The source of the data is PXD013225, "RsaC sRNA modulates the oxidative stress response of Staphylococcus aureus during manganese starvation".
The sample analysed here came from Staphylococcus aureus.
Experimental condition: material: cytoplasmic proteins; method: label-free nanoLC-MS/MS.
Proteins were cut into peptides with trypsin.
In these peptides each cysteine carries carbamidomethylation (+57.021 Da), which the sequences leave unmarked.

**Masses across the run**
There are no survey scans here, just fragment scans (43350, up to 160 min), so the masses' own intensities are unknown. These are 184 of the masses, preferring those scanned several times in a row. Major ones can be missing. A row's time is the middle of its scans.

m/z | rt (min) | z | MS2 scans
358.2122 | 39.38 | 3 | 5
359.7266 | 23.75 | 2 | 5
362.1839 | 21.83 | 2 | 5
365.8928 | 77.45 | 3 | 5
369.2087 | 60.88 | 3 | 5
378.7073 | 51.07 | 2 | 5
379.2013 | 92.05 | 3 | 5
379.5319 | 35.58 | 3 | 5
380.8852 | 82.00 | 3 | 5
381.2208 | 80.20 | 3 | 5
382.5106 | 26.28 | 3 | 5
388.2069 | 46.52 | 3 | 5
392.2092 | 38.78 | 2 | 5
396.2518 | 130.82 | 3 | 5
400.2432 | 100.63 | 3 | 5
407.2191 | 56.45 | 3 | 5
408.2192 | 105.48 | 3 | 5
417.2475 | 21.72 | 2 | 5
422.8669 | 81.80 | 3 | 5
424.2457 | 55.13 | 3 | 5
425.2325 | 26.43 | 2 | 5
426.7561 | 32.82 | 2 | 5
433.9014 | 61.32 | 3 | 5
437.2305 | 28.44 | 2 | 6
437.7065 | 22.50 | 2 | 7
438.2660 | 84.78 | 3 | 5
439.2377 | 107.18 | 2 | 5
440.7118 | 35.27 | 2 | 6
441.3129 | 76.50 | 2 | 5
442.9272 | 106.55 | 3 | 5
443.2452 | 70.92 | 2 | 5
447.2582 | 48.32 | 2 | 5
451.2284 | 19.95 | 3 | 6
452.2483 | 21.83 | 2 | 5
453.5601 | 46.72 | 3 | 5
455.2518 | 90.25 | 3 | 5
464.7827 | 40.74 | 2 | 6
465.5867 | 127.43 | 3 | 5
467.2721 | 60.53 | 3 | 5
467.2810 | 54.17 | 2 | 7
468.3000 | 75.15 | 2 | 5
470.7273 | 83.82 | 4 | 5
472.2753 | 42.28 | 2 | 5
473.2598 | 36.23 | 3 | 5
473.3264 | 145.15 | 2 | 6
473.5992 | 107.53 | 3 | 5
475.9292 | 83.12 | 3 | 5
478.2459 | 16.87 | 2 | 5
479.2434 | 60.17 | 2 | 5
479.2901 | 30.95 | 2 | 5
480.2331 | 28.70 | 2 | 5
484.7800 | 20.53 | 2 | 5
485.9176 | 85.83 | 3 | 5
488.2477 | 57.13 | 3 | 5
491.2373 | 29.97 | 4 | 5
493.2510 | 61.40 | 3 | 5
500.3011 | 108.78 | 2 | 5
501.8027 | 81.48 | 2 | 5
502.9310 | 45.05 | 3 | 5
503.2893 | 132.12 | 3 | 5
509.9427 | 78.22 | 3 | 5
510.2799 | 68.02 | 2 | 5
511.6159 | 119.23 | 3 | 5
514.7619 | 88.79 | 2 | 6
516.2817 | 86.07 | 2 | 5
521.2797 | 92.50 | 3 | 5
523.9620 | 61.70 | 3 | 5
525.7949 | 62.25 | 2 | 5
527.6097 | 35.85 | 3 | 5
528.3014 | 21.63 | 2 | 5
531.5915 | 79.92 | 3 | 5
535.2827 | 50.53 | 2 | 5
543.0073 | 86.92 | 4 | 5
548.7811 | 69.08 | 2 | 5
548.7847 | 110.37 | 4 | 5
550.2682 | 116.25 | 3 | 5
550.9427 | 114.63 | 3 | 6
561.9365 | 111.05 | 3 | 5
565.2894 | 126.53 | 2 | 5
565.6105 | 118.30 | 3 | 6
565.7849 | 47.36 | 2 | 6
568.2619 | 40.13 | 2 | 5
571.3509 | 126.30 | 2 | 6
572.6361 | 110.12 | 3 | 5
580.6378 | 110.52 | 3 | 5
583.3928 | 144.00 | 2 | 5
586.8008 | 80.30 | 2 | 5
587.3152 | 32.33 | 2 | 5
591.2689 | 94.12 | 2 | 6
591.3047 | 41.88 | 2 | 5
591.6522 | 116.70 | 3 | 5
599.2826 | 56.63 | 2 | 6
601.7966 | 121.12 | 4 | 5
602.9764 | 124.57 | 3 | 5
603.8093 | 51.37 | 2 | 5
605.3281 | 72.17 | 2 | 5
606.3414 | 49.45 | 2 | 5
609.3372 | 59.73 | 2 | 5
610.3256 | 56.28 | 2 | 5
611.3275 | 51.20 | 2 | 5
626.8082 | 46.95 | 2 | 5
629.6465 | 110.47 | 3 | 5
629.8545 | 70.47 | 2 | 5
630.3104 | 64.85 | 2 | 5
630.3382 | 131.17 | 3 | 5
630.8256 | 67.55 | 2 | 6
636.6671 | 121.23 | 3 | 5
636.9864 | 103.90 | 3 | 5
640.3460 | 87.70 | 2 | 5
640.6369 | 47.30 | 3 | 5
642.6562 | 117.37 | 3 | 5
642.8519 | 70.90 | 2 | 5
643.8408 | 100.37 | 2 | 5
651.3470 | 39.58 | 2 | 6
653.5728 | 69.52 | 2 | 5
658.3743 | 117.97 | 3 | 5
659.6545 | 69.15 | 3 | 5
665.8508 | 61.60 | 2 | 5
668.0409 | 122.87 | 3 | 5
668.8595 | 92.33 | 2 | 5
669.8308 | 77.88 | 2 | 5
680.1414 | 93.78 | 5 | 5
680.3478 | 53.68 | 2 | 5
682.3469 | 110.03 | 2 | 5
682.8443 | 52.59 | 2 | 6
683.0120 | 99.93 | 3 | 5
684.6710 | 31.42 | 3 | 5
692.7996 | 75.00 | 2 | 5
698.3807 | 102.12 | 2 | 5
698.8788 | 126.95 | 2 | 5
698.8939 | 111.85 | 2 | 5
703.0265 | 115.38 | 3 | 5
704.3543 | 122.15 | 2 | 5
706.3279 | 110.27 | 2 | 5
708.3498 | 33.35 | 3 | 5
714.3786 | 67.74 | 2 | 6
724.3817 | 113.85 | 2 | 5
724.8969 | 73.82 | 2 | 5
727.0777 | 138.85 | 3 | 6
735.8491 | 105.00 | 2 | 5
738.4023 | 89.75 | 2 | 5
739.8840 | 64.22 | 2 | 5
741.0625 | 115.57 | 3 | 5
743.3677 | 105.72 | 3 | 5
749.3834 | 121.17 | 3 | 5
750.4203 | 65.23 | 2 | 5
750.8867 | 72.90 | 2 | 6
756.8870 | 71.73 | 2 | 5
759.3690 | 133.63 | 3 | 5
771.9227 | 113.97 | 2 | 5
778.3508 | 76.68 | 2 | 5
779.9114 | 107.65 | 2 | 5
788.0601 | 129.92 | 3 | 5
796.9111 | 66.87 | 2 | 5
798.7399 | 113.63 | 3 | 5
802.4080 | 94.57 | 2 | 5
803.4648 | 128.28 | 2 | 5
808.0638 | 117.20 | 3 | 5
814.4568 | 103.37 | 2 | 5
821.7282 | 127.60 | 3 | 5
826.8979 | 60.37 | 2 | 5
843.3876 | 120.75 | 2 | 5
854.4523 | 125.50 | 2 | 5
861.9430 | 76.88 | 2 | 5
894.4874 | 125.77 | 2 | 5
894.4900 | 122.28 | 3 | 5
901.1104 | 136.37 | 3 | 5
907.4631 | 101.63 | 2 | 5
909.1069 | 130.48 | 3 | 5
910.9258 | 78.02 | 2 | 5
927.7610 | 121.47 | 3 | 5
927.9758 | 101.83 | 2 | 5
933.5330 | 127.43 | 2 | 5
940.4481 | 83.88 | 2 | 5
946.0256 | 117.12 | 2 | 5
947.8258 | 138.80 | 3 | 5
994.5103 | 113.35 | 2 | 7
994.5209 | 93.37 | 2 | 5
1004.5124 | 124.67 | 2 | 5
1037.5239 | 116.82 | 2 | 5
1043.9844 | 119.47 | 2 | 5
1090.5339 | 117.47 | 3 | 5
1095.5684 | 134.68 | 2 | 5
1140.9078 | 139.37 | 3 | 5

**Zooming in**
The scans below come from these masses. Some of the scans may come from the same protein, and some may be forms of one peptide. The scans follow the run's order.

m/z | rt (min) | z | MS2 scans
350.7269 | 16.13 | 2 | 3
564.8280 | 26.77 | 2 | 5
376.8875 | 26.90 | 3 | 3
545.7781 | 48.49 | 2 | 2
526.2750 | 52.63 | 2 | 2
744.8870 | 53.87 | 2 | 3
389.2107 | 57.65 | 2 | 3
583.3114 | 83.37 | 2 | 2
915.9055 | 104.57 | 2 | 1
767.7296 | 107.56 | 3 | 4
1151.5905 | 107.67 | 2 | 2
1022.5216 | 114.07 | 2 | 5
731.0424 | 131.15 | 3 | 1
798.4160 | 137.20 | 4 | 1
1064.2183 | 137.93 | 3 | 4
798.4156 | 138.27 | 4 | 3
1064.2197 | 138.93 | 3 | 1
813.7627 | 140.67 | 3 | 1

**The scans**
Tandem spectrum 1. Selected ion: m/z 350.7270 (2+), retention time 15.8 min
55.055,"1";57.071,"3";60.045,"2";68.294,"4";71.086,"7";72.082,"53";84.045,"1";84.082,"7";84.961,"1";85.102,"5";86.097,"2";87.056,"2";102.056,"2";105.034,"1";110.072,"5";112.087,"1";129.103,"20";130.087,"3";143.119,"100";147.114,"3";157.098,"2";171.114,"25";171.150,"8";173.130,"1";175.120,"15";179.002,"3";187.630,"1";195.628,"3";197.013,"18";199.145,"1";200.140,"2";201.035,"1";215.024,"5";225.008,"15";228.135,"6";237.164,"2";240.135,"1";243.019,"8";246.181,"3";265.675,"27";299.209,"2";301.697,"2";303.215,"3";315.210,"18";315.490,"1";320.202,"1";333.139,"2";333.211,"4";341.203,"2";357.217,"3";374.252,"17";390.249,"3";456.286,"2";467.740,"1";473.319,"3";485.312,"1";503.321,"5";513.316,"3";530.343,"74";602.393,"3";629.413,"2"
Candidate: AVGVAKR
Chance of being right: 99%
Competing matches: -
From: Putative universal stress protein SAV1710 (SAV1710, Q99TF3)
Annotated peaks: 72.082 Imm-V; 84.082 Imm-K-NH3; 112.087 Imm-R-NH3; 129.103 int VG-CO; 143.119 a2; 157.098 int VG; 171.114 b2; 175.120 y1; 200.140 a3; 228.135 b3; 237.164 y4^2+; 265.675 y5^2+; 299.209 int VAK; 303.215 y2; 315.210 y6^2+; 374.252 y3; 473.319 y4; 513.316 y5-NH3; 530.343 y5; 629.413 y6

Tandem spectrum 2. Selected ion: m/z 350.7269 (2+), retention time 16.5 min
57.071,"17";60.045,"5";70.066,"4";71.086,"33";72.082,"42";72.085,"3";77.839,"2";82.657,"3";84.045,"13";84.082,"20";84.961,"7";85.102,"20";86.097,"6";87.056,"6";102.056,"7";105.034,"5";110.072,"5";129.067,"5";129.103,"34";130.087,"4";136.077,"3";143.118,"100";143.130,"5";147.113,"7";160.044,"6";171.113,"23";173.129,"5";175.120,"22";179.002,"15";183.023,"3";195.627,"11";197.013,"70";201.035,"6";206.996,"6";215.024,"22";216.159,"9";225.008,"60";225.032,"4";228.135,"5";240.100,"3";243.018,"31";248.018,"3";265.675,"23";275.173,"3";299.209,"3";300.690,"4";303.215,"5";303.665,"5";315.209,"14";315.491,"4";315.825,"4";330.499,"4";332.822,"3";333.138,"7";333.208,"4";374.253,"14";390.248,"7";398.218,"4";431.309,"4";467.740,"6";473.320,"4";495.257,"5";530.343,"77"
The same precursor as scan 1. Recurring here: scan 1's b3, y1, y2, y3, y4, y5, y5^2+ and y6^2+.
Candidate: AVGVAKR
Chance of being right: 99%
Competing matches: -
From: Putative universal stress protein SAV1710 (SAV1710, Q99TF3)
Annotated peaks: 72.082 Imm-V; 84.082 Imm-K-NH3; 143.118 a2; 171.113 b2; 175.120 y1; 228.135 b3; 265.675 y5^2+; 299.209 int VAK; 303.215 y2; 315.209 y6^2+; 374.253 y3; 473.320 y4; 530.343 y5

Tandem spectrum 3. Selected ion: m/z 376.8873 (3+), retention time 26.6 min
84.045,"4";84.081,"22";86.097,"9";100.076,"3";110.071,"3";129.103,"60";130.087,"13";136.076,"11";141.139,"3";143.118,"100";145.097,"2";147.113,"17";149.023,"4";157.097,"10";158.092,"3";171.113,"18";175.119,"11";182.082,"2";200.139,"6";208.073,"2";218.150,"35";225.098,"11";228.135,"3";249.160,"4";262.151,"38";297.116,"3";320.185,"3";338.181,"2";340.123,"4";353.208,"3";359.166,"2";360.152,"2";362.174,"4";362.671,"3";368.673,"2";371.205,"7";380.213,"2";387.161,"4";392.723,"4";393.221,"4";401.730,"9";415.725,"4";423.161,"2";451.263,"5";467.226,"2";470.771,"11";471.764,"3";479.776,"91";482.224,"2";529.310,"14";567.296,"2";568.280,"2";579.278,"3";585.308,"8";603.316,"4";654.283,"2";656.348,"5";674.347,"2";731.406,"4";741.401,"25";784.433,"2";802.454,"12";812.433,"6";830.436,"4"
Relative to scan 1, the neutral mass is about 428.20 Da heavier. Recurring here: scan 1's b2 and b3. Moved by the same mass, divided by the ion's charge: scan 1's y1 to 603.316 (y5 here), y3 to 802.454 (y7 here), y4^2+ to 451.263 (y8^2+ here), y5^2+ to 479.776 (y9^2+ here), y6^2+ to 529.310 (y10^2+ here).
Candidate: AVGVAKRNDAK
Chance of being right: 99%
Competing matches: -
From: Putative universal stress protein SAV1710 (SAV1710, Q99TF3)
Annotated peaks: 84.081 Imm-K-NH3; 129.103 y1-H2O; 130.087 y1-NH3; 143.118 a2; 147.113 y1; 157.097 int VG; 171.113 b2; 200.139 a3; 218.150 y2; 228.135 b3; 320.185 y9^3+; 353.208 y10^3+; 392.723 y7-H2O^2+; 393.221 y7-NH3^2+; 401.730 y7^2+; 451.263 y8^2+; 470.771 y9-H2O^2+; 479.776 y9^2+; 529.310 y10^2+; 585.308 y5-H2O; 603.316 y5; 802.454 y7

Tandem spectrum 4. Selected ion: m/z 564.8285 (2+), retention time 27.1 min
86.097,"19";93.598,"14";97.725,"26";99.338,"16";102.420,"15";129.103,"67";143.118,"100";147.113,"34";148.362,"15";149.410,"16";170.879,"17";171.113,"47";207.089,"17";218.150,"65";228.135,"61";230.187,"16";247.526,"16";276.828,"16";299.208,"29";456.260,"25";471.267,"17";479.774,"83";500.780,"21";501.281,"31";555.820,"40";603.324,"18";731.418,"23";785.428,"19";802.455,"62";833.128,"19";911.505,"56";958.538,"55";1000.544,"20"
Same neutral mass as scan 3, in a different charge state. Recurring here: scan 3's b2, b3, y1, y2, y5, y7 and y9^2+.
Candidate: AVGVAKRNDAK
Chance of being right: 99%
Competing matches: -
From: Putative universal stress protein SAV1710 (SAV1710, Q99TF3)
Annotated peaks: 129.103 y1-H2O; 143.118 a2; 147.113 y1; 171.113 b2; 218.150 y2; 228.135 b3; 299.208 int VAK; 456.260 b9^2+; 471.267 y9-NH3^2+; 479.774 y9^2+; 555.820 precursor-H2O^2+; 603.324 y5; 731.418 y6; 785.428 y7-NH3; 802.455 y7; 911.505 b9; 958.538 y9

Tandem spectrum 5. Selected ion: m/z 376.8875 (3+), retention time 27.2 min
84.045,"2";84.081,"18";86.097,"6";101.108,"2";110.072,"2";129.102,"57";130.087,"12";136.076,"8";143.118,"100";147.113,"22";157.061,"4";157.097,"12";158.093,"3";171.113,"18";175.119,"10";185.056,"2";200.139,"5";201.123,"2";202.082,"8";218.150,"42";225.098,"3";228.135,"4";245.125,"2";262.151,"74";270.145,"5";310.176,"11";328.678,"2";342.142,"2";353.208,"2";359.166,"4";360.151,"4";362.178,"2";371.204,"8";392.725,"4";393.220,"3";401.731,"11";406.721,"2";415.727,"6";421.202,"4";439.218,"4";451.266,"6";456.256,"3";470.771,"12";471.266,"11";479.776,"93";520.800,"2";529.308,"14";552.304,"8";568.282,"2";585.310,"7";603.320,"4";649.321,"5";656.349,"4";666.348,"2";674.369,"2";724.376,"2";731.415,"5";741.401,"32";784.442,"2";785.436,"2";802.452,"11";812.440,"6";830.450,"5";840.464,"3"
The same precursor as scan 3. Recurring here: scan 3's y2, y5, y7, y7^2+, y8^2+, y9^2+, y10^2+ and y10^3+.
Candidate: AVGVAKRNDAK
Chance of being right: 99%
Competing matches: -
From: Putative universal stress protein SAV1710 (SAV1710, Q99TF3)
Annotated peaks: 84.081 Imm-K-NH3; 101.108 Imm-K; 129.102 y1-H2O; 130.087 y1-NH3; 143.118 a2; 147.113 y1; 157.097 int VG; 171.113 b2; 200.139 a3; 201.123 y2-NH3; 218.150 y2; 228.135 b3; 353.208 y10^3+; 392.725 y7-H2O^2+; 393.220 y7-NH3^2+; 401.731 y7^2+; 451.266 y8^2+; 456.256 b9^2+; 470.771 y9-H2O^2+; 471.266 y9-NH3^2+; 479.776 y9^2+; 520.800 y10-NH3^2+; 529.308 y10^2+; 585.310 y5-H2O; 603.320 y5; 731.415 y6; 784.442 y7-H2O; 802.452 y7

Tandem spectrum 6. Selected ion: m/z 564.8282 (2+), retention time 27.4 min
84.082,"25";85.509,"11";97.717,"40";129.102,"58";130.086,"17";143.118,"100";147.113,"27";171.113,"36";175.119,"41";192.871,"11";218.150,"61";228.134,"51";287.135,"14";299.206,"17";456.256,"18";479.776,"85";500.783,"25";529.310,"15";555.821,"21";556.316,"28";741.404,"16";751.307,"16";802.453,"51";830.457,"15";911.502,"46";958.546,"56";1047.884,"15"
The same precursor as scan 4 and at about the same time. The peaks in common include that scan's b3, b9, b9^2+, y1, y2, y7, y9 and y9^2+.
Candidate: AVGVAKRNDAK
Chance of being right: 99%
Competing matches: -
From: Putative universal stress protein SAV1710 (SAV1710, Q99TF3)
Annotated peaks: 84.082 Imm-K-NH3; 129.102 y1-H2O; 130.086 y1-NH3; 143.118 a2; 147.113 y1; 171.113 b2; 218.150 y2; 228.134 b3; 299.206 int VAK; 456.256 b9^2+; 479.776 y9^2+; 529.310 y10^2+; 555.821 precursor-H2O^2+; 556.316 precursor-NH3^2+; 802.453 y7; 911.502 b9; 958.546 y9

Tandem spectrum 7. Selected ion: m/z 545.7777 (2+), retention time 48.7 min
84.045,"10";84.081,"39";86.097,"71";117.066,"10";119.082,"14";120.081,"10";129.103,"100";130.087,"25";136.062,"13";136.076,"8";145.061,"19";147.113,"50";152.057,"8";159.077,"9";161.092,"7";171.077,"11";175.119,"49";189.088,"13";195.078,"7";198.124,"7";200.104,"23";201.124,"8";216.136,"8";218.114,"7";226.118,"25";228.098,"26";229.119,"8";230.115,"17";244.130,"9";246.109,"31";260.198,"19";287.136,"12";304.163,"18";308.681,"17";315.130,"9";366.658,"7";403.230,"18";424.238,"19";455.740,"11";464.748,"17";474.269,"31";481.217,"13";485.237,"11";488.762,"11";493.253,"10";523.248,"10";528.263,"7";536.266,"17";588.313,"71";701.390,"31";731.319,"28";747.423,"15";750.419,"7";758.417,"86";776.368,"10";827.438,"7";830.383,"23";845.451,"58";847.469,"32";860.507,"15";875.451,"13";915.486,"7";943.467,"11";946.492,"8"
Candidate: SGTSGLNAVER
Chance of being right: 99%
Competing matches: -
From: Putative universal stress protein SAV1710 (SAV1710, Q99TF3)
Annotated peaks: 84.045 Imm-E-H2O; 86.097 Imm-L/I; 117.066 a2; 145.061 b2; 159.077 int GT; 161.092 int TS-CO; 171.077 int TS-H2O; 175.119 y1; 189.088 int TS; 201.124 int VE-CO; 218.114 a3; 228.098 b3-H2O; 229.119 int VE; 246.109 b3; 287.136 y2-NH3; 304.163 y2; 315.130 b4-H2O; 403.230 y3; 464.748 y9-H2O^2+; 474.269 y4; 485.237 b6-H2O; 493.253 y10-H2O^2+; 588.313 y5; 701.390 y6; 758.417 y7; 827.438 y8-H2O; 845.451 y8; 946.492 y9

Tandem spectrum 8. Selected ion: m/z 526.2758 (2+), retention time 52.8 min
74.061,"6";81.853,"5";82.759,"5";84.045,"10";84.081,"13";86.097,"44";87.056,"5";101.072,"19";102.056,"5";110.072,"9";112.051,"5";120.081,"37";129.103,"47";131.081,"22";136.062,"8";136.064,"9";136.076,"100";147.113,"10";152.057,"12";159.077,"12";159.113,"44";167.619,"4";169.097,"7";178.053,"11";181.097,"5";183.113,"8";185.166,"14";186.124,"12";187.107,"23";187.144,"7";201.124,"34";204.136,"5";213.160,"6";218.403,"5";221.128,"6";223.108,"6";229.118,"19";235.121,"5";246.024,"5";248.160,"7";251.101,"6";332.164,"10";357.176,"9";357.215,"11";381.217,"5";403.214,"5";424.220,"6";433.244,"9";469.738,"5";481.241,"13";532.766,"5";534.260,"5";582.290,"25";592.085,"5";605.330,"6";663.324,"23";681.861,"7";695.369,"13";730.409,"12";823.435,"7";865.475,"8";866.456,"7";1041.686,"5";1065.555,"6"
Candidate: VEQLTGGYGK
Chance of being right: 99%
Competing matches: -
From: ABC transporter ATP-binding protein (D7S40_12010, A0A641A623)
Annotated peaks: 74.061 Imm-T; 84.045 Imm-E-H2O; 84.081 Imm-K-NH3; 86.097 Imm-L/I; 101.072 Imm-Q; 102.056 Imm-E; 129.103 y1-H2O; 136.076 Imm-Y; 147.113 y1; 186.124 y2-H2O; 187.107 y2-NH3; 201.124 a2; 204.136 y2; 229.118 b2; 357.176 b3; 403.214 y8-H2O^2+; 424.220 y4; 481.241 y5; 582.290 y6; 695.369 y7; 823.435 y8

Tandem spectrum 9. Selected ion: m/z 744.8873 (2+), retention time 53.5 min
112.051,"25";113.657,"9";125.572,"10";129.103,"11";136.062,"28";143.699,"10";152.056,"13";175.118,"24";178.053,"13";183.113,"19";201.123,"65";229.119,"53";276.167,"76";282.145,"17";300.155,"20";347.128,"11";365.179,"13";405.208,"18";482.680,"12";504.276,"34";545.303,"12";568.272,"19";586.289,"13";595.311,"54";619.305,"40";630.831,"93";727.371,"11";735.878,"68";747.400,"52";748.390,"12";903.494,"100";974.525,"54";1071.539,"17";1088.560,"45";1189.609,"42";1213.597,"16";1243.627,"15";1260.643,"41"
Candidate: EVATNAGVKDVETR
Chance of being right: 99%
Competing matches: -
From: Putative universal stress protein SAV1710 (SAV1710, Q99TF3)
Annotated peaks: 175.118 y1; 201.123 a2; 229.119 b2; 276.167 y2; 282.145 b3-H2O; 300.155 b3; 405.208 y3; 504.276 y4; 568.272 b6-H2O; 586.289 b6; 595.311 y11^2+; 619.305 y5; 630.831 y12^2+; 735.878 precursor-H2O^2+; 747.400 y6; 903.494 y8; 974.525 y9; 1071.539 y10-NH3; 1088.560 y10; 1189.609 y11; 1213.597 b12; 1243.627 y12-NH3; 1260.643 y12

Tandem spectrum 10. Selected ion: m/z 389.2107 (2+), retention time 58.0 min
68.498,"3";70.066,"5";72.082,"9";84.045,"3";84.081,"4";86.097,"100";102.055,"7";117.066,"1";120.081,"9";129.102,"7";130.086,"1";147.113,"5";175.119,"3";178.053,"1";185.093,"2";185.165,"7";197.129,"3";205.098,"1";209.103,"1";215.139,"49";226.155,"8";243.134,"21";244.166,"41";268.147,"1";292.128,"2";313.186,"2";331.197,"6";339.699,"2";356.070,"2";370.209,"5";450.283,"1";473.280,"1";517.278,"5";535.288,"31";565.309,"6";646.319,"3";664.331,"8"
Candidate: LEFGSPK
Chance of being right: 99%
Competing matches: -
From: Putative universal stress protein SAV1710 (SAV1710, Q99TF3)
Annotated peaks: 70.066 Imm-P; 84.045 Imm-E-H2O; 84.081 Imm-K-NH3; 86.097 Imm-L/I; 102.055 Imm-E; 120.081 Imm-F; 129.102 y1-H2O; 130.086 y1-NH3; 147.113 y1; 185.093 int SP; 205.098 int FG; 215.139 a2; 226.155 y2-H2O; 243.134 b2; 244.166 y2; 268.147 y5^2+; 292.128 int FGS; 313.186 y3-H2O; 331.197 y3; 370.209 y4-H2O; 517.278 y5-H2O; 535.288 y5; 646.319 y6-H2O; 664.331 y6

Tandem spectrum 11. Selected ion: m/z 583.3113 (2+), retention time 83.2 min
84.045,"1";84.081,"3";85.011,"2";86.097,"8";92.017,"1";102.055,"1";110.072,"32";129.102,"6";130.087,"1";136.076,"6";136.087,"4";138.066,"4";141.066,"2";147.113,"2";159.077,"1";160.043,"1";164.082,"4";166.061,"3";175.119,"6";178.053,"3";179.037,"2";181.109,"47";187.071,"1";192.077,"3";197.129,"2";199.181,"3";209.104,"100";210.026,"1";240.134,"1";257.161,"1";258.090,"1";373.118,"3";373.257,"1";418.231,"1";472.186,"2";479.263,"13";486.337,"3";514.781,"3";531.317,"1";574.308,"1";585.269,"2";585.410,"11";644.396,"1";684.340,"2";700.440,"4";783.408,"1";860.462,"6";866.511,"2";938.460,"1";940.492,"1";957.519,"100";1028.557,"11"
Candidate: HAPCDVLVVR
Chance of being right: 99%
Competing matches: -
From: Putative universal stress protein SAV1710 (SAV1710, Q99TF3)
Annotated peaks: 86.097 Imm-L/I; 110.072 Imm-H; 175.119 y1; 181.109 a2; 209.104 b2; 257.161 y2-NH3; 258.090 int PC; 373.118 int PCD; 373.257 y3; 472.186 int PCDV; 479.263 y8^2+; 486.337 y4; 514.781 y9^2+; 574.308 precursor-H2O^2+; 585.269 int PCDVL; 585.410 y5; 684.340 int PCDVLV; 700.440 y6; 860.462 y7; 940.492 y8-NH3; 957.519 y8; 1028.557 y9

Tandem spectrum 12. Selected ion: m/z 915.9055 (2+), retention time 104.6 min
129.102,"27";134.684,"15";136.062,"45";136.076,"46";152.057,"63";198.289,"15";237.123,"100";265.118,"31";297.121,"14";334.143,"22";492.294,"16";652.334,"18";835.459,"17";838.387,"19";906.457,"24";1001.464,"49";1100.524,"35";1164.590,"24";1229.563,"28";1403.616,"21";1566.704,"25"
Candidate: TYSSYEVYDAQFTEK
Chance of being right: 90%
Competing matches: -
From: Putative universal stress protein SAV1710 (SAV1710, Q99TF3)
Annotated peaks: 129.102 y1-H2O; 136.076 Imm-Y; 237.123 a2; 265.118 b2; 334.143 b3-H2O; 652.334 y5; 838.387 y7; 1001.464 y8; 1100.524 y9; 1229.563 y10; 1566.704 y13

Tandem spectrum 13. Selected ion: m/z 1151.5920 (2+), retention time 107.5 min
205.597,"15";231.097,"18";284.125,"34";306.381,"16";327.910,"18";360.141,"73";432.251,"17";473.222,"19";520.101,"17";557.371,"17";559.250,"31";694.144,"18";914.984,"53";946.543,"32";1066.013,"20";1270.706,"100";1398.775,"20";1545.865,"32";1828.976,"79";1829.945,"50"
Candidate: TEELPADFQPQVATTQLREK isolated at M+1
Chance of being right: 90%
Competing matches: -
From: Putative universal stress protein SAV1710 (SAV1710, Q99TF3)
Annotated peaks: 231.097 b2; 284.125 int PAD; 360.141 b3; 432.251 y3; 473.222 b4; 559.250 int PADFQ; 914.984 y16^2+; 946.543 y8; 1270.706 y11; 1398.775 y12; 1545.865 y13; 1828.976 y16

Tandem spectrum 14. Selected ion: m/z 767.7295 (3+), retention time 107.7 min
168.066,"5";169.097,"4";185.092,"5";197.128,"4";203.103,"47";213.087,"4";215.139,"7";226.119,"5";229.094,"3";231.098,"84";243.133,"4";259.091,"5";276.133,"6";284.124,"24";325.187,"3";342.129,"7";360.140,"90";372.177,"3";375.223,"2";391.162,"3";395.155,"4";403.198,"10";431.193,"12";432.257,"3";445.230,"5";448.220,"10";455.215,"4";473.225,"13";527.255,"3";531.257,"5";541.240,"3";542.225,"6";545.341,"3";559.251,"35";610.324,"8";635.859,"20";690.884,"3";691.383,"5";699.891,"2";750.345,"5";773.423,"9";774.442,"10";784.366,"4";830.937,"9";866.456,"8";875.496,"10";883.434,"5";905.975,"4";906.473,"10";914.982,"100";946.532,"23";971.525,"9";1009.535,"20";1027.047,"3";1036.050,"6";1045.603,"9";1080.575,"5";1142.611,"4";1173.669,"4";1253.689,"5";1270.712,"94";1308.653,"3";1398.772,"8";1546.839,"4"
Candidate: TEELPADFQPQVATTQLREK
Chance of being right: 99%
Competing matches: -
From: Putative universal stress protein SAV1710 (SAV1710, Q99TF3)
Annotated peaks: 169.097 int PA; 203.103 a2; 213.087 b2-H2O; 215.139 int EL-CO; 226.119 int QP; 231.098 b2; 243.133 int EL; 259.091 int EE; 276.133 int FQ; 284.124 int PAD; 325.187 int PQV; 342.129 b3-H2O; 360.140 b3; 372.177 int EEL; 391.162 int DFQ; 431.193 int PADF; 432.257 y3; 445.230 a4; 455.215 b4-H2O; 473.225 b4; 545.341 y4; 559.251 int PADFQ; 635.859 y11^2+; 690.884 y12-H2O^2+; 691.383 y12-NH3^2+; 699.891 y12^2+; 773.423 y13^2+; 774.442 y6; 830.937 y14^2+; 866.456 y15^2+; 875.496 y7; 905.975 y16-H2O^2+; 906.473 y16-NH3^2+; 914.982 y16^2+; 946.532 y8; 971.525 y17^2+; 1027.047 y18-H2O^2+; 1036.050 y18^2+; 1045.603 y9; 1173.669 y10; 1253.689 y11-NH3; 1270.712 y11; 1398.772 y12

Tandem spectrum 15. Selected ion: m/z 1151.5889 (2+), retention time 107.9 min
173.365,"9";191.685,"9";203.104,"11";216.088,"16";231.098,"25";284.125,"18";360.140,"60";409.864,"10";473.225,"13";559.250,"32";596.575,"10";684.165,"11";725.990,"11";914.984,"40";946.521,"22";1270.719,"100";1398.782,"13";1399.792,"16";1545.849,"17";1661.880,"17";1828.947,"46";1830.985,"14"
Candidate: TEELPADFQPQVATTQLREK isolated at M+1
Chance of being right: 90%
Competing matches: -
From: Putative universal stress protein SAV1710 (SAV1710, Q99TF3)
Annotated peaks: 203.104 a2; 231.098 b2; 284.125 int PAD; 360.140 b3; 473.225 b4; 559.250 int PADFQ; 914.984 y16^2+; 946.521 y8; 1270.719 y11; 1398.782 y12; 1399.792 y12 isotope; 1545.849 y13; 1828.947 y16

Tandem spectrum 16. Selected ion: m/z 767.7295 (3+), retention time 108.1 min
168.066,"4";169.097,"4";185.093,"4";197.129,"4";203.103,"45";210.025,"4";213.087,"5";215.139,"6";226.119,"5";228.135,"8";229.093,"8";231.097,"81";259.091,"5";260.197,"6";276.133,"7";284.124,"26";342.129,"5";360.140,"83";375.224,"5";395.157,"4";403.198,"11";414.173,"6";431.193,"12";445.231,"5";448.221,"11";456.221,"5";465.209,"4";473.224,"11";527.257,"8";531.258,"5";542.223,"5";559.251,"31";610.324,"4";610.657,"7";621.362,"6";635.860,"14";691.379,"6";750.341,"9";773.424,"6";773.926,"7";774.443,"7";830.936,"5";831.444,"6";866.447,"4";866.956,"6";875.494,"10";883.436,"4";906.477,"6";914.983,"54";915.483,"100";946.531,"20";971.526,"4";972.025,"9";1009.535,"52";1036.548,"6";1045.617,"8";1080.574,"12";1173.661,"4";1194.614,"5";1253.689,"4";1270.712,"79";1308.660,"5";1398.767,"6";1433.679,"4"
Same precursor as scan 14 and at about the same time. Recurring here: scan 14's y11, y11^2+, y12, y13^2+, y14^2+, y15^2+, y16^2+ and y17^2+.
Candidate: TEELPADFQPQVATTQLREK
Chance of being right: 99%
Competing matches: -
From: Putative universal stress protein SAV1710 (SAV1710, Q99TF3)
Annotated peaks: 169.097 int PA; 203.103 a2; 213.087 b2-H2O; 226.119 int QP; 228.135 int QV; 231.097 b2; 259.091 int EE; 276.133 int FQ; 284.124 int PAD; 342.129 b3-H2O; 360.140 b3; 431.193 int PADF; 445.231 a4; 473.224 b4; 559.251 int PADFQ; 635.860 y11^2+; 691.379 y12-NH3^2+; 773.424 y13^2+; 773.926 y13^2+ isotope; 774.443 y6; 830.936 y14^2+; 831.444 y14^2+ isotope; 866.447 y15^2+; 875.494 y7; 906.477 y16-NH3^2+; 914.983 y16^2+; 915.483 y16^2+ isotope; 946.531 y8; 971.526 y17^2+; 972.025 y17^2+ isotope; 1173.661 y10; 1253.689 y11-NH3; 1270.712 y11; 1398.767 y12

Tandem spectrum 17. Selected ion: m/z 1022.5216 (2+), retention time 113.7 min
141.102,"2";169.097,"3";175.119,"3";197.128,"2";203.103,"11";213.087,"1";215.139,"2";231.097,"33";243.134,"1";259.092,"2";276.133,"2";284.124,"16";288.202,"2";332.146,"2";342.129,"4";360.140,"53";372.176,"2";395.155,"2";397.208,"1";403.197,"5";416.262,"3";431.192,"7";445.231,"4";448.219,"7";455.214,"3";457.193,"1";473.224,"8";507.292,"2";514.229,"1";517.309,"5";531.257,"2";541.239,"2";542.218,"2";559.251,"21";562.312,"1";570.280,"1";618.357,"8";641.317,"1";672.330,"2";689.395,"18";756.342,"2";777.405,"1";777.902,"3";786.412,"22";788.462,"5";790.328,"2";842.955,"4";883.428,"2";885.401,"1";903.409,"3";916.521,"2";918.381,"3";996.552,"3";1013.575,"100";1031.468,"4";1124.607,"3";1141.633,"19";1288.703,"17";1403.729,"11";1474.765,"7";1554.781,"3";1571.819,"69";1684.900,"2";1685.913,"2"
Relative to scan 14, the neutral mass is about 257.14 Da lighter. The peaks in common include scan 14's b2, b3 and b4. Shifted by that mass: that scan's y3 to 175.119 (y1 here), y4 to 288.202 (y2 here), y6 to 517.309 (y4 here), y7 to 618.357 (y5 here), y8 to 689.395 (y6 here).
Candidate: TEELPADFQPQVATTQLR
Chance of being right: 99%
Competing matches: -
From: Putative universal stress protein SAV1710 (SAV1710, Q99TF3)
Annotated peaks: 141.102 int PA-CO; 169.097 int PA; 175.119 y1; 203.103 a2; 213.087 b2-H2O; 215.139 int EL-CO; 231.097 b2; 243.134 int EL; 259.092 int EE; 276.133 int FQ; 284.124 int PAD; 288.202 y2; 332.146 a3; 342.129 b3-H2O; 360.140 b3; 372.176 int EEL; 397.208 int LPAD; 416.262 y3; 431.192 int PADF; 445.231 a4; 455.214 b4-H2O; 473.224 b4; 507.292 y9^2+; 517.309 y4; 559.251 int PADFQ; 562.312 y10-H2O^2+; 570.280 b5; 618.357 y5; 641.317 b6; 689.395 y6; 756.342 b7; 777.405 y14-H2O^2+; 777.902 y14-NH3^2+; 786.412 y14^2+; 788.462 y7; 842.955 y15^2+; 885.401 b8-H2O; 903.409 b8; 916.521 y8; 996.552 y9-NH3; 1013.575 y9; 1031.468 b9; 1124.607 y10-NH3; 1141.633 y10; 1288.703 y11; 1403.729 y12; 1474.765 y13; 1554.781 y14-NH3; 1571.819 y14; 1684.900 y15; 1685.913 y15 isotope

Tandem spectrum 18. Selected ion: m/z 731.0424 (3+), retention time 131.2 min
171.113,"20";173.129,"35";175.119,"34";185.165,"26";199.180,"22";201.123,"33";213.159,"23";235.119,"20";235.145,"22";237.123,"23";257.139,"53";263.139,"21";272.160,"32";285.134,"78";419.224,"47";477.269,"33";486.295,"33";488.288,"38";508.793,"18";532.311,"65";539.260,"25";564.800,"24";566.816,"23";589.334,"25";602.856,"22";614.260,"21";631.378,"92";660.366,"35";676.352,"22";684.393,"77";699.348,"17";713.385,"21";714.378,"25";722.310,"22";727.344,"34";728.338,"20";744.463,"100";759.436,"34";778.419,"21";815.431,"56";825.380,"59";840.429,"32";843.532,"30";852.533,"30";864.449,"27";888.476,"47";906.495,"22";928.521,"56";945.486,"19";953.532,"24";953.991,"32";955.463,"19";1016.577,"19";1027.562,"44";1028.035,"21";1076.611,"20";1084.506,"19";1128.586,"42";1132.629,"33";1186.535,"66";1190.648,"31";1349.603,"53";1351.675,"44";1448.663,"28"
Candidate: HFAEELLN(deam)GYKEVATNAGVK
Chance of being right: 98%
Competing matches: -
From: Putative universal stress protein SAV1710 (SAV1710, Q99TF3)
Annotated peaks: 257.139 a2; 272.160 int VAT; 285.134 b2; 488.288 y5; 508.793 y10^2+; 589.334 y6; 614.260 b5; 660.366 y7; 676.352 y13^2+; 699.348 a6; 727.344 b6; 759.436 y8; 840.429 b7; 888.476 y9; 945.486 y18-NH3^2+; 953.991 y18^2+; 955.463 b8; 1016.577 y10; 1351.675 y13

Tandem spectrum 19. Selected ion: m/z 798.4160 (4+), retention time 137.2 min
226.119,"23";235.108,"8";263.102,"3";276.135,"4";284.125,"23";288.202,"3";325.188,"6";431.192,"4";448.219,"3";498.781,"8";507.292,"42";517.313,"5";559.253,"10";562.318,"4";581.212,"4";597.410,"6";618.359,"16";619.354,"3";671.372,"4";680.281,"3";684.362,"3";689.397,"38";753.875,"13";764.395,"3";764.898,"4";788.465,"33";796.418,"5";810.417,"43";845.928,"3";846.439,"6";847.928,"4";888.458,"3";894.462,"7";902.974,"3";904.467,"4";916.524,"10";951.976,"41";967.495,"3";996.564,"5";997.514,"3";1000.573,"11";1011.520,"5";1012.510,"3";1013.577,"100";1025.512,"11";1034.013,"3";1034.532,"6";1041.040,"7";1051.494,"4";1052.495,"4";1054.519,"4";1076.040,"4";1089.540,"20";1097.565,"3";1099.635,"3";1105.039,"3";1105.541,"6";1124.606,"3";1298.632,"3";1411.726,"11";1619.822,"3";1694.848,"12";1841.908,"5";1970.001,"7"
Against scan 17, this peptide measures about 1146.61 Da heavier. Shared peaks include that scan's y2, y4, y5, y6, y7, y8, y9 and y9^2+. Shifted by that mass: scan 17's b4 to 1619.822 (b14 here).
Candidate: HAPCDVLVVRTEELPADFQPQVATTQLR
Chance of being right: 99%
Competing matches: -
From: Putative universal stress protein SAV1710 (SAV1710, Q99TF3)
Annotated peaks: 226.119 int QP; 235.108 int DF-CO; 263.102 int DF; 276.135 int FQ; 284.125 int PAD; 288.202 y2; 325.188 int PQV; 431.192 int PADF; 498.781 y9-NH3^2+; 507.292 y9^2+; 517.313 y4; 559.253 int PADFQ; 562.318 y10-H2O^2+; 581.212 b5; 618.359 y5; 680.281 b6; 689.397 y6; 753.875 b13^2+; 788.465 y7; 810.417 b14^2+; 894.462 b16^2+; 916.524 y8; 951.976 b17^2+; 1013.577 y9; 1025.512 b18^2+; 1089.540 b19^2+; 1124.606 y10-NH3; 1619.822 b14

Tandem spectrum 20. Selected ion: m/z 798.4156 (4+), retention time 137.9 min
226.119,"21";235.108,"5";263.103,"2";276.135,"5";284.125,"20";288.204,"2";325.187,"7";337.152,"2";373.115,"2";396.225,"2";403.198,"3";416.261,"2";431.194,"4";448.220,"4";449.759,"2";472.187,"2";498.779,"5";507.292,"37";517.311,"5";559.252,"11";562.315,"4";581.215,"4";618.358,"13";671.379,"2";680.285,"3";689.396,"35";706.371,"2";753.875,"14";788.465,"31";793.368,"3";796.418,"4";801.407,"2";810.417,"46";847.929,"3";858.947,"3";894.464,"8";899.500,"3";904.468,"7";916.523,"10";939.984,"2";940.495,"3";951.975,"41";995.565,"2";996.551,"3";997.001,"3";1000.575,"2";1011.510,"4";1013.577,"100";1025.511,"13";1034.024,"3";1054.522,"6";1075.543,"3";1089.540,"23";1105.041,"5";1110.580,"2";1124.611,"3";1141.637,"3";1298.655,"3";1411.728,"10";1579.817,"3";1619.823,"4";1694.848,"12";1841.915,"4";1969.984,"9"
The same precursor as scan 19. Recurring here: scan 19's y2, y4, y5, y6, y7, y8, y9 and y9^2+.
Candidate: HAPCDVLVVRTEELPADFQPQVATTQLR
Chance of being right: 99%
Competing matches: -
From: Putative universal stress protein SAV1710 (SAV1710, Q99TF3)
Annotated peaks: 226.119 int QP; 235.108 int DF-CO; 263.103 int DF; 276.135 int FQ; 284.125 int PAD; 288.204 y2; 325.187 int PQV; 396.225 int PQVA; 416.261 y3; 431.194 int PADF; 449.759 y8-H2O^2+; 472.187 int PCDV; 498.779 y9-NH3^2+; 507.292 y9^2+; 517.311 y4; 559.252 int PADFQ; 562.315 y10-H2O^2+; 581.215 b5; 618.358 y5; 680.285 b6; 689.396 y6; 753.875 b13^2+; 788.465 y7; 793.368 b7; 801.407 b14-H2O^2+; 810.417 b14^2+; 858.947 b15^2+; 894.464 b16^2+; 899.500 y8-NH3; 916.523 y8; 951.975 b17^2+; 995.565 y9-H2O; 996.551 y9-NH3; 1013.577 y9; 1025.511 b18^2+; 1089.540 b19^2+; 1124.611 y10-NH3; 1141.637 y10; 1619.823 b14

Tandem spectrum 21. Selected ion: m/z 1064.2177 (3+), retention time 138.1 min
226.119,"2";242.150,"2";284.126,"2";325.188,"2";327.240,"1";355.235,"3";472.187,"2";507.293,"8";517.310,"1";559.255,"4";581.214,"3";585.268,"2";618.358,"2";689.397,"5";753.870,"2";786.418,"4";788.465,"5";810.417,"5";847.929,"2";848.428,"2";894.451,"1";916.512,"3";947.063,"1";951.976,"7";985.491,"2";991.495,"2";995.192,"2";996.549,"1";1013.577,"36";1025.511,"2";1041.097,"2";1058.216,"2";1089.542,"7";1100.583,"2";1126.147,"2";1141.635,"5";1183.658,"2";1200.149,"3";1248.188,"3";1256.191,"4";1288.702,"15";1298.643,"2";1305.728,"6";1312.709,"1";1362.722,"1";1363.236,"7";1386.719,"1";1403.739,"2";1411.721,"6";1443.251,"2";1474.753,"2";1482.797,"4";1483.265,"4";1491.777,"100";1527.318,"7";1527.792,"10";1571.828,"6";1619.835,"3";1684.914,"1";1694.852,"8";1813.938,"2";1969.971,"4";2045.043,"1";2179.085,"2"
Same neutral mass as scan 20, in a different charge state and at about the same time. Shared peaks include that scan's y4, y5, y6, y7, y8, y9, y9^2+ and y10.
Candidate: HAPCDVLVVRTEELPADFQPQVATTQLR
Chance of being right: 99%
Competing matches: -
From: Putative universal stress protein SAV1710 (SAV1710, Q99TF3)
Annotated peaks: 226.119 int QP; 242.150 int QL; 284.126 int PAD; 325.188 int PQV; 472.187 int PCDV; 507.293 y9^2+; 517.310 y4; 559.255 int PADFQ; 581.214 b5; 585.268 int PCDVL; 618.358 y5; 689.397 y6; 753.870 b13^2+; 786.418 y14^2+; 788.465 y7; 810.417 b14^2+; 894.451 b16^2+; 916.512 y8; 951.976 b17^2+; 991.495 b9; 996.549 y9-NH3; 1013.577 y9; 1025.511 b18^2+; 1058.216 precursor-H2O^3+; 1089.542 b19^2+; 1100.583 y19^2+; 1141.635 y10; 1256.191 y22^2+; 1288.702 y11; 1305.728 y23^2+; 1363.236 y24^2+; 1386.719 y12-NH3; 1403.739 y12; 1443.251 y25^2+; 1474.753 y13; 1483.265 y26-NH3^2+; 1491.777 y26^2+; 1527.318 y27^2+; 1571.828 y14; 1619.835 b14; 1684.914 y15; 1813.938 y16

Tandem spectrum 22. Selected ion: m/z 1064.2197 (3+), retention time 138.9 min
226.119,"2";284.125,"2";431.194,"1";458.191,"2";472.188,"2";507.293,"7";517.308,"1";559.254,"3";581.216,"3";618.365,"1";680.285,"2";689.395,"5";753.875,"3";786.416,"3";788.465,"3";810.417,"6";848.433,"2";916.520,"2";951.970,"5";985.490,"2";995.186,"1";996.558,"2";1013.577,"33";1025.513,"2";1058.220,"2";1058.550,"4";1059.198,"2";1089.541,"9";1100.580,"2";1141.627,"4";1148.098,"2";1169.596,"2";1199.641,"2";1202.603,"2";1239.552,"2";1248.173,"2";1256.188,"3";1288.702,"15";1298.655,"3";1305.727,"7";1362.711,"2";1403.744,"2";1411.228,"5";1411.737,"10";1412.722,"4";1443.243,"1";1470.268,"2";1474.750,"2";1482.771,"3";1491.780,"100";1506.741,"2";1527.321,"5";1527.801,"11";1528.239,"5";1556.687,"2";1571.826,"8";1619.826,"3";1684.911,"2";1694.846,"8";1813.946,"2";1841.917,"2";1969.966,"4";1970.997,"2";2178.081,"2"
The same neutral mass as scan 19, at another charge, but 2 min later. Shared peaks include that scan's b19^2+, y4, y5, y6, y7, y8, y9 and y9^2+.
Candidate: HAPCDVLVVRTEELPADFQPQVATTQLR
Chance of being right: 99%
Competing matches: -
From: Putative universal stress protein SAV1710 (SAV1710, Q99TF3)
Annotated peaks: 226.119 int QP; 284.125 int PAD; 431.194 int PADF; 472.188 int PCDV; 507.293 y9^2+; 517.308 y4; 559.254 int PADFQ; 581.216 b5; 618.365 y5; 680.285 b6; 689.395 y6; 753.875 b13^2+; 786.416 y14^2+; 788.465 y7; 810.417 b14^2+; 916.520 y8; 951.970 b17^2+; 996.558 y9-NH3; 1013.577 y9; 1025.513 b18^2+; 1058.220 precursor-H2O^3+; 1058.550 precursor-NH3^3+; 1089.541 b19^2+; 1100.580 y19^2+; 1141.627 y10; 1199.641 y21^2+; 1256.188 y22^2+; 1288.702 y11; 1305.727 y23^2+; 1403.744 y12; 1443.243 y25^2+; 1482.771 y26-H2O^2+; 1491.780 y26^2+; 1506.741 b13; 1571.826 y14; 1619.826 b14; 1684.911 y15; 1813.946 y16; 2178.081 b19

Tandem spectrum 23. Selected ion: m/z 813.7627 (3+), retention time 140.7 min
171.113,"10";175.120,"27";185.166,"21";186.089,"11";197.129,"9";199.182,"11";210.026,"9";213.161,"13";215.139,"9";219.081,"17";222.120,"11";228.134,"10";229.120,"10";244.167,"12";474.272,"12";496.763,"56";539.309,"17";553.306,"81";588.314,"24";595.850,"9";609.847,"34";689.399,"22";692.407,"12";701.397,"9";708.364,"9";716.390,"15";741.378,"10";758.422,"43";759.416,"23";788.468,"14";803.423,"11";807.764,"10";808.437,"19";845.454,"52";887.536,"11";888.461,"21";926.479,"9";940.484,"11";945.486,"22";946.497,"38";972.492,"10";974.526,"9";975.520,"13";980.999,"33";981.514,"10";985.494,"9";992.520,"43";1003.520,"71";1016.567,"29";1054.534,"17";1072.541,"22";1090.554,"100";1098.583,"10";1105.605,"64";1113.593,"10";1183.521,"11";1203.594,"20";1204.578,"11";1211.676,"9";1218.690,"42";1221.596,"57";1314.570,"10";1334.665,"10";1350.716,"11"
Against scan 7, this peptide measures about 1348.73 Da heavier. The peaks in common include scan 7's y1, y4, y5, y6, y7, y8 and y9.
Candidate: KLAHEINADLIMSGTSGLNAVER
Chance of being right: 99%
Competing matches: -
From: Putative universal stress protein SAV1710 (SAV1710, Q99TF3)
Annotated peaks: 171.113 int GL; 175.120 y1; 186.089 int NA; 219.081 int MS; 228.134 int IN; 229.120 int DL; 474.272 y4; 496.763 b9^2+; 553.306 b10^2+; 588.314 y5; 609.847 b11^2+; 692.407 b6; 701.397 y6; 758.422 y7; 807.764 precursor-H2O^3+; 845.454 y8; 946.497 y9; 992.520 b9; 1003.520 y10; 1072.541 y11-H2O; 1090.554 y11; 1105.605 b10; 1203.594 y12-H2O; 1204.578 y12-NH3; 1218.690 b11; 1221.596 y12

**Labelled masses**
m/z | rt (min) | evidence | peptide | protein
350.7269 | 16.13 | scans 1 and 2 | AVGVAKR | SAV1710
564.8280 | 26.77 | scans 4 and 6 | AVGVAKRNDAK | SAV1710
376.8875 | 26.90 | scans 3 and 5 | AVGVAKRNDAK | SAV1710
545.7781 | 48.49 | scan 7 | SGTSGLNAVER | SAV1710
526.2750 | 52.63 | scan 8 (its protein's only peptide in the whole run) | VEQLTGGYGK | ABC transporter ATP-binding protein (A0A641A623) (rests on one peptide)
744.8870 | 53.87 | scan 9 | EVATNAGVKDVETR | SAV1710
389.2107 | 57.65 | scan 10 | LEFGSPK | SAV1710
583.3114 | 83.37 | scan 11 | HAPCDVLVVR | SAV1710
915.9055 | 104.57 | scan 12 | TYSSYEVYDAQFTEK | SAV1710
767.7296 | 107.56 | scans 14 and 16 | TEELPADFQPQVATTQLREK | SAV1710
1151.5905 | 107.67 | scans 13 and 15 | TEELPADFQPQVATTQLREK isolated at M+1 | SAV1710
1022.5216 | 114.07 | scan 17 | TEELPADFQPQVATTQLR | SAV1710
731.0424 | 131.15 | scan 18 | HFAEELLN(deam)GYKEVATNAGVK | SAV1710
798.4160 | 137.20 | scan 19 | HAPCDVLVVRTEELPADFQPQVATTQLR | SAV1710
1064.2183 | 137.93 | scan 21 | HAPCDVLVVRTEELPADFQPQVATTQLR | SAV1710
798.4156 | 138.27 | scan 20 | HAPCDVLVVRTEELPADFQPQVATTQLR | SAV1710
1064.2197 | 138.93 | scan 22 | HAPCDVLVVRTEELPADFQPQVATTQLR | SAV1710
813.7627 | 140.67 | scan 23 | KLAHEINADLIMSGTSGLNAVER | SAV1710

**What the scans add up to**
- Scans 1, 2, 3, 4, 5, 6, 7, 9, 10, 11, 12, 13, 14, 15, 16, 17, 18, 19, 20, 21, 22 and 23: 12 peptides of Putative universal stress protein SAV1710 (SAV1710, Q99TF3). These scans cover residues 24-34, 45-59, 62-93, 99-121 and 134-163 of its 166 residues.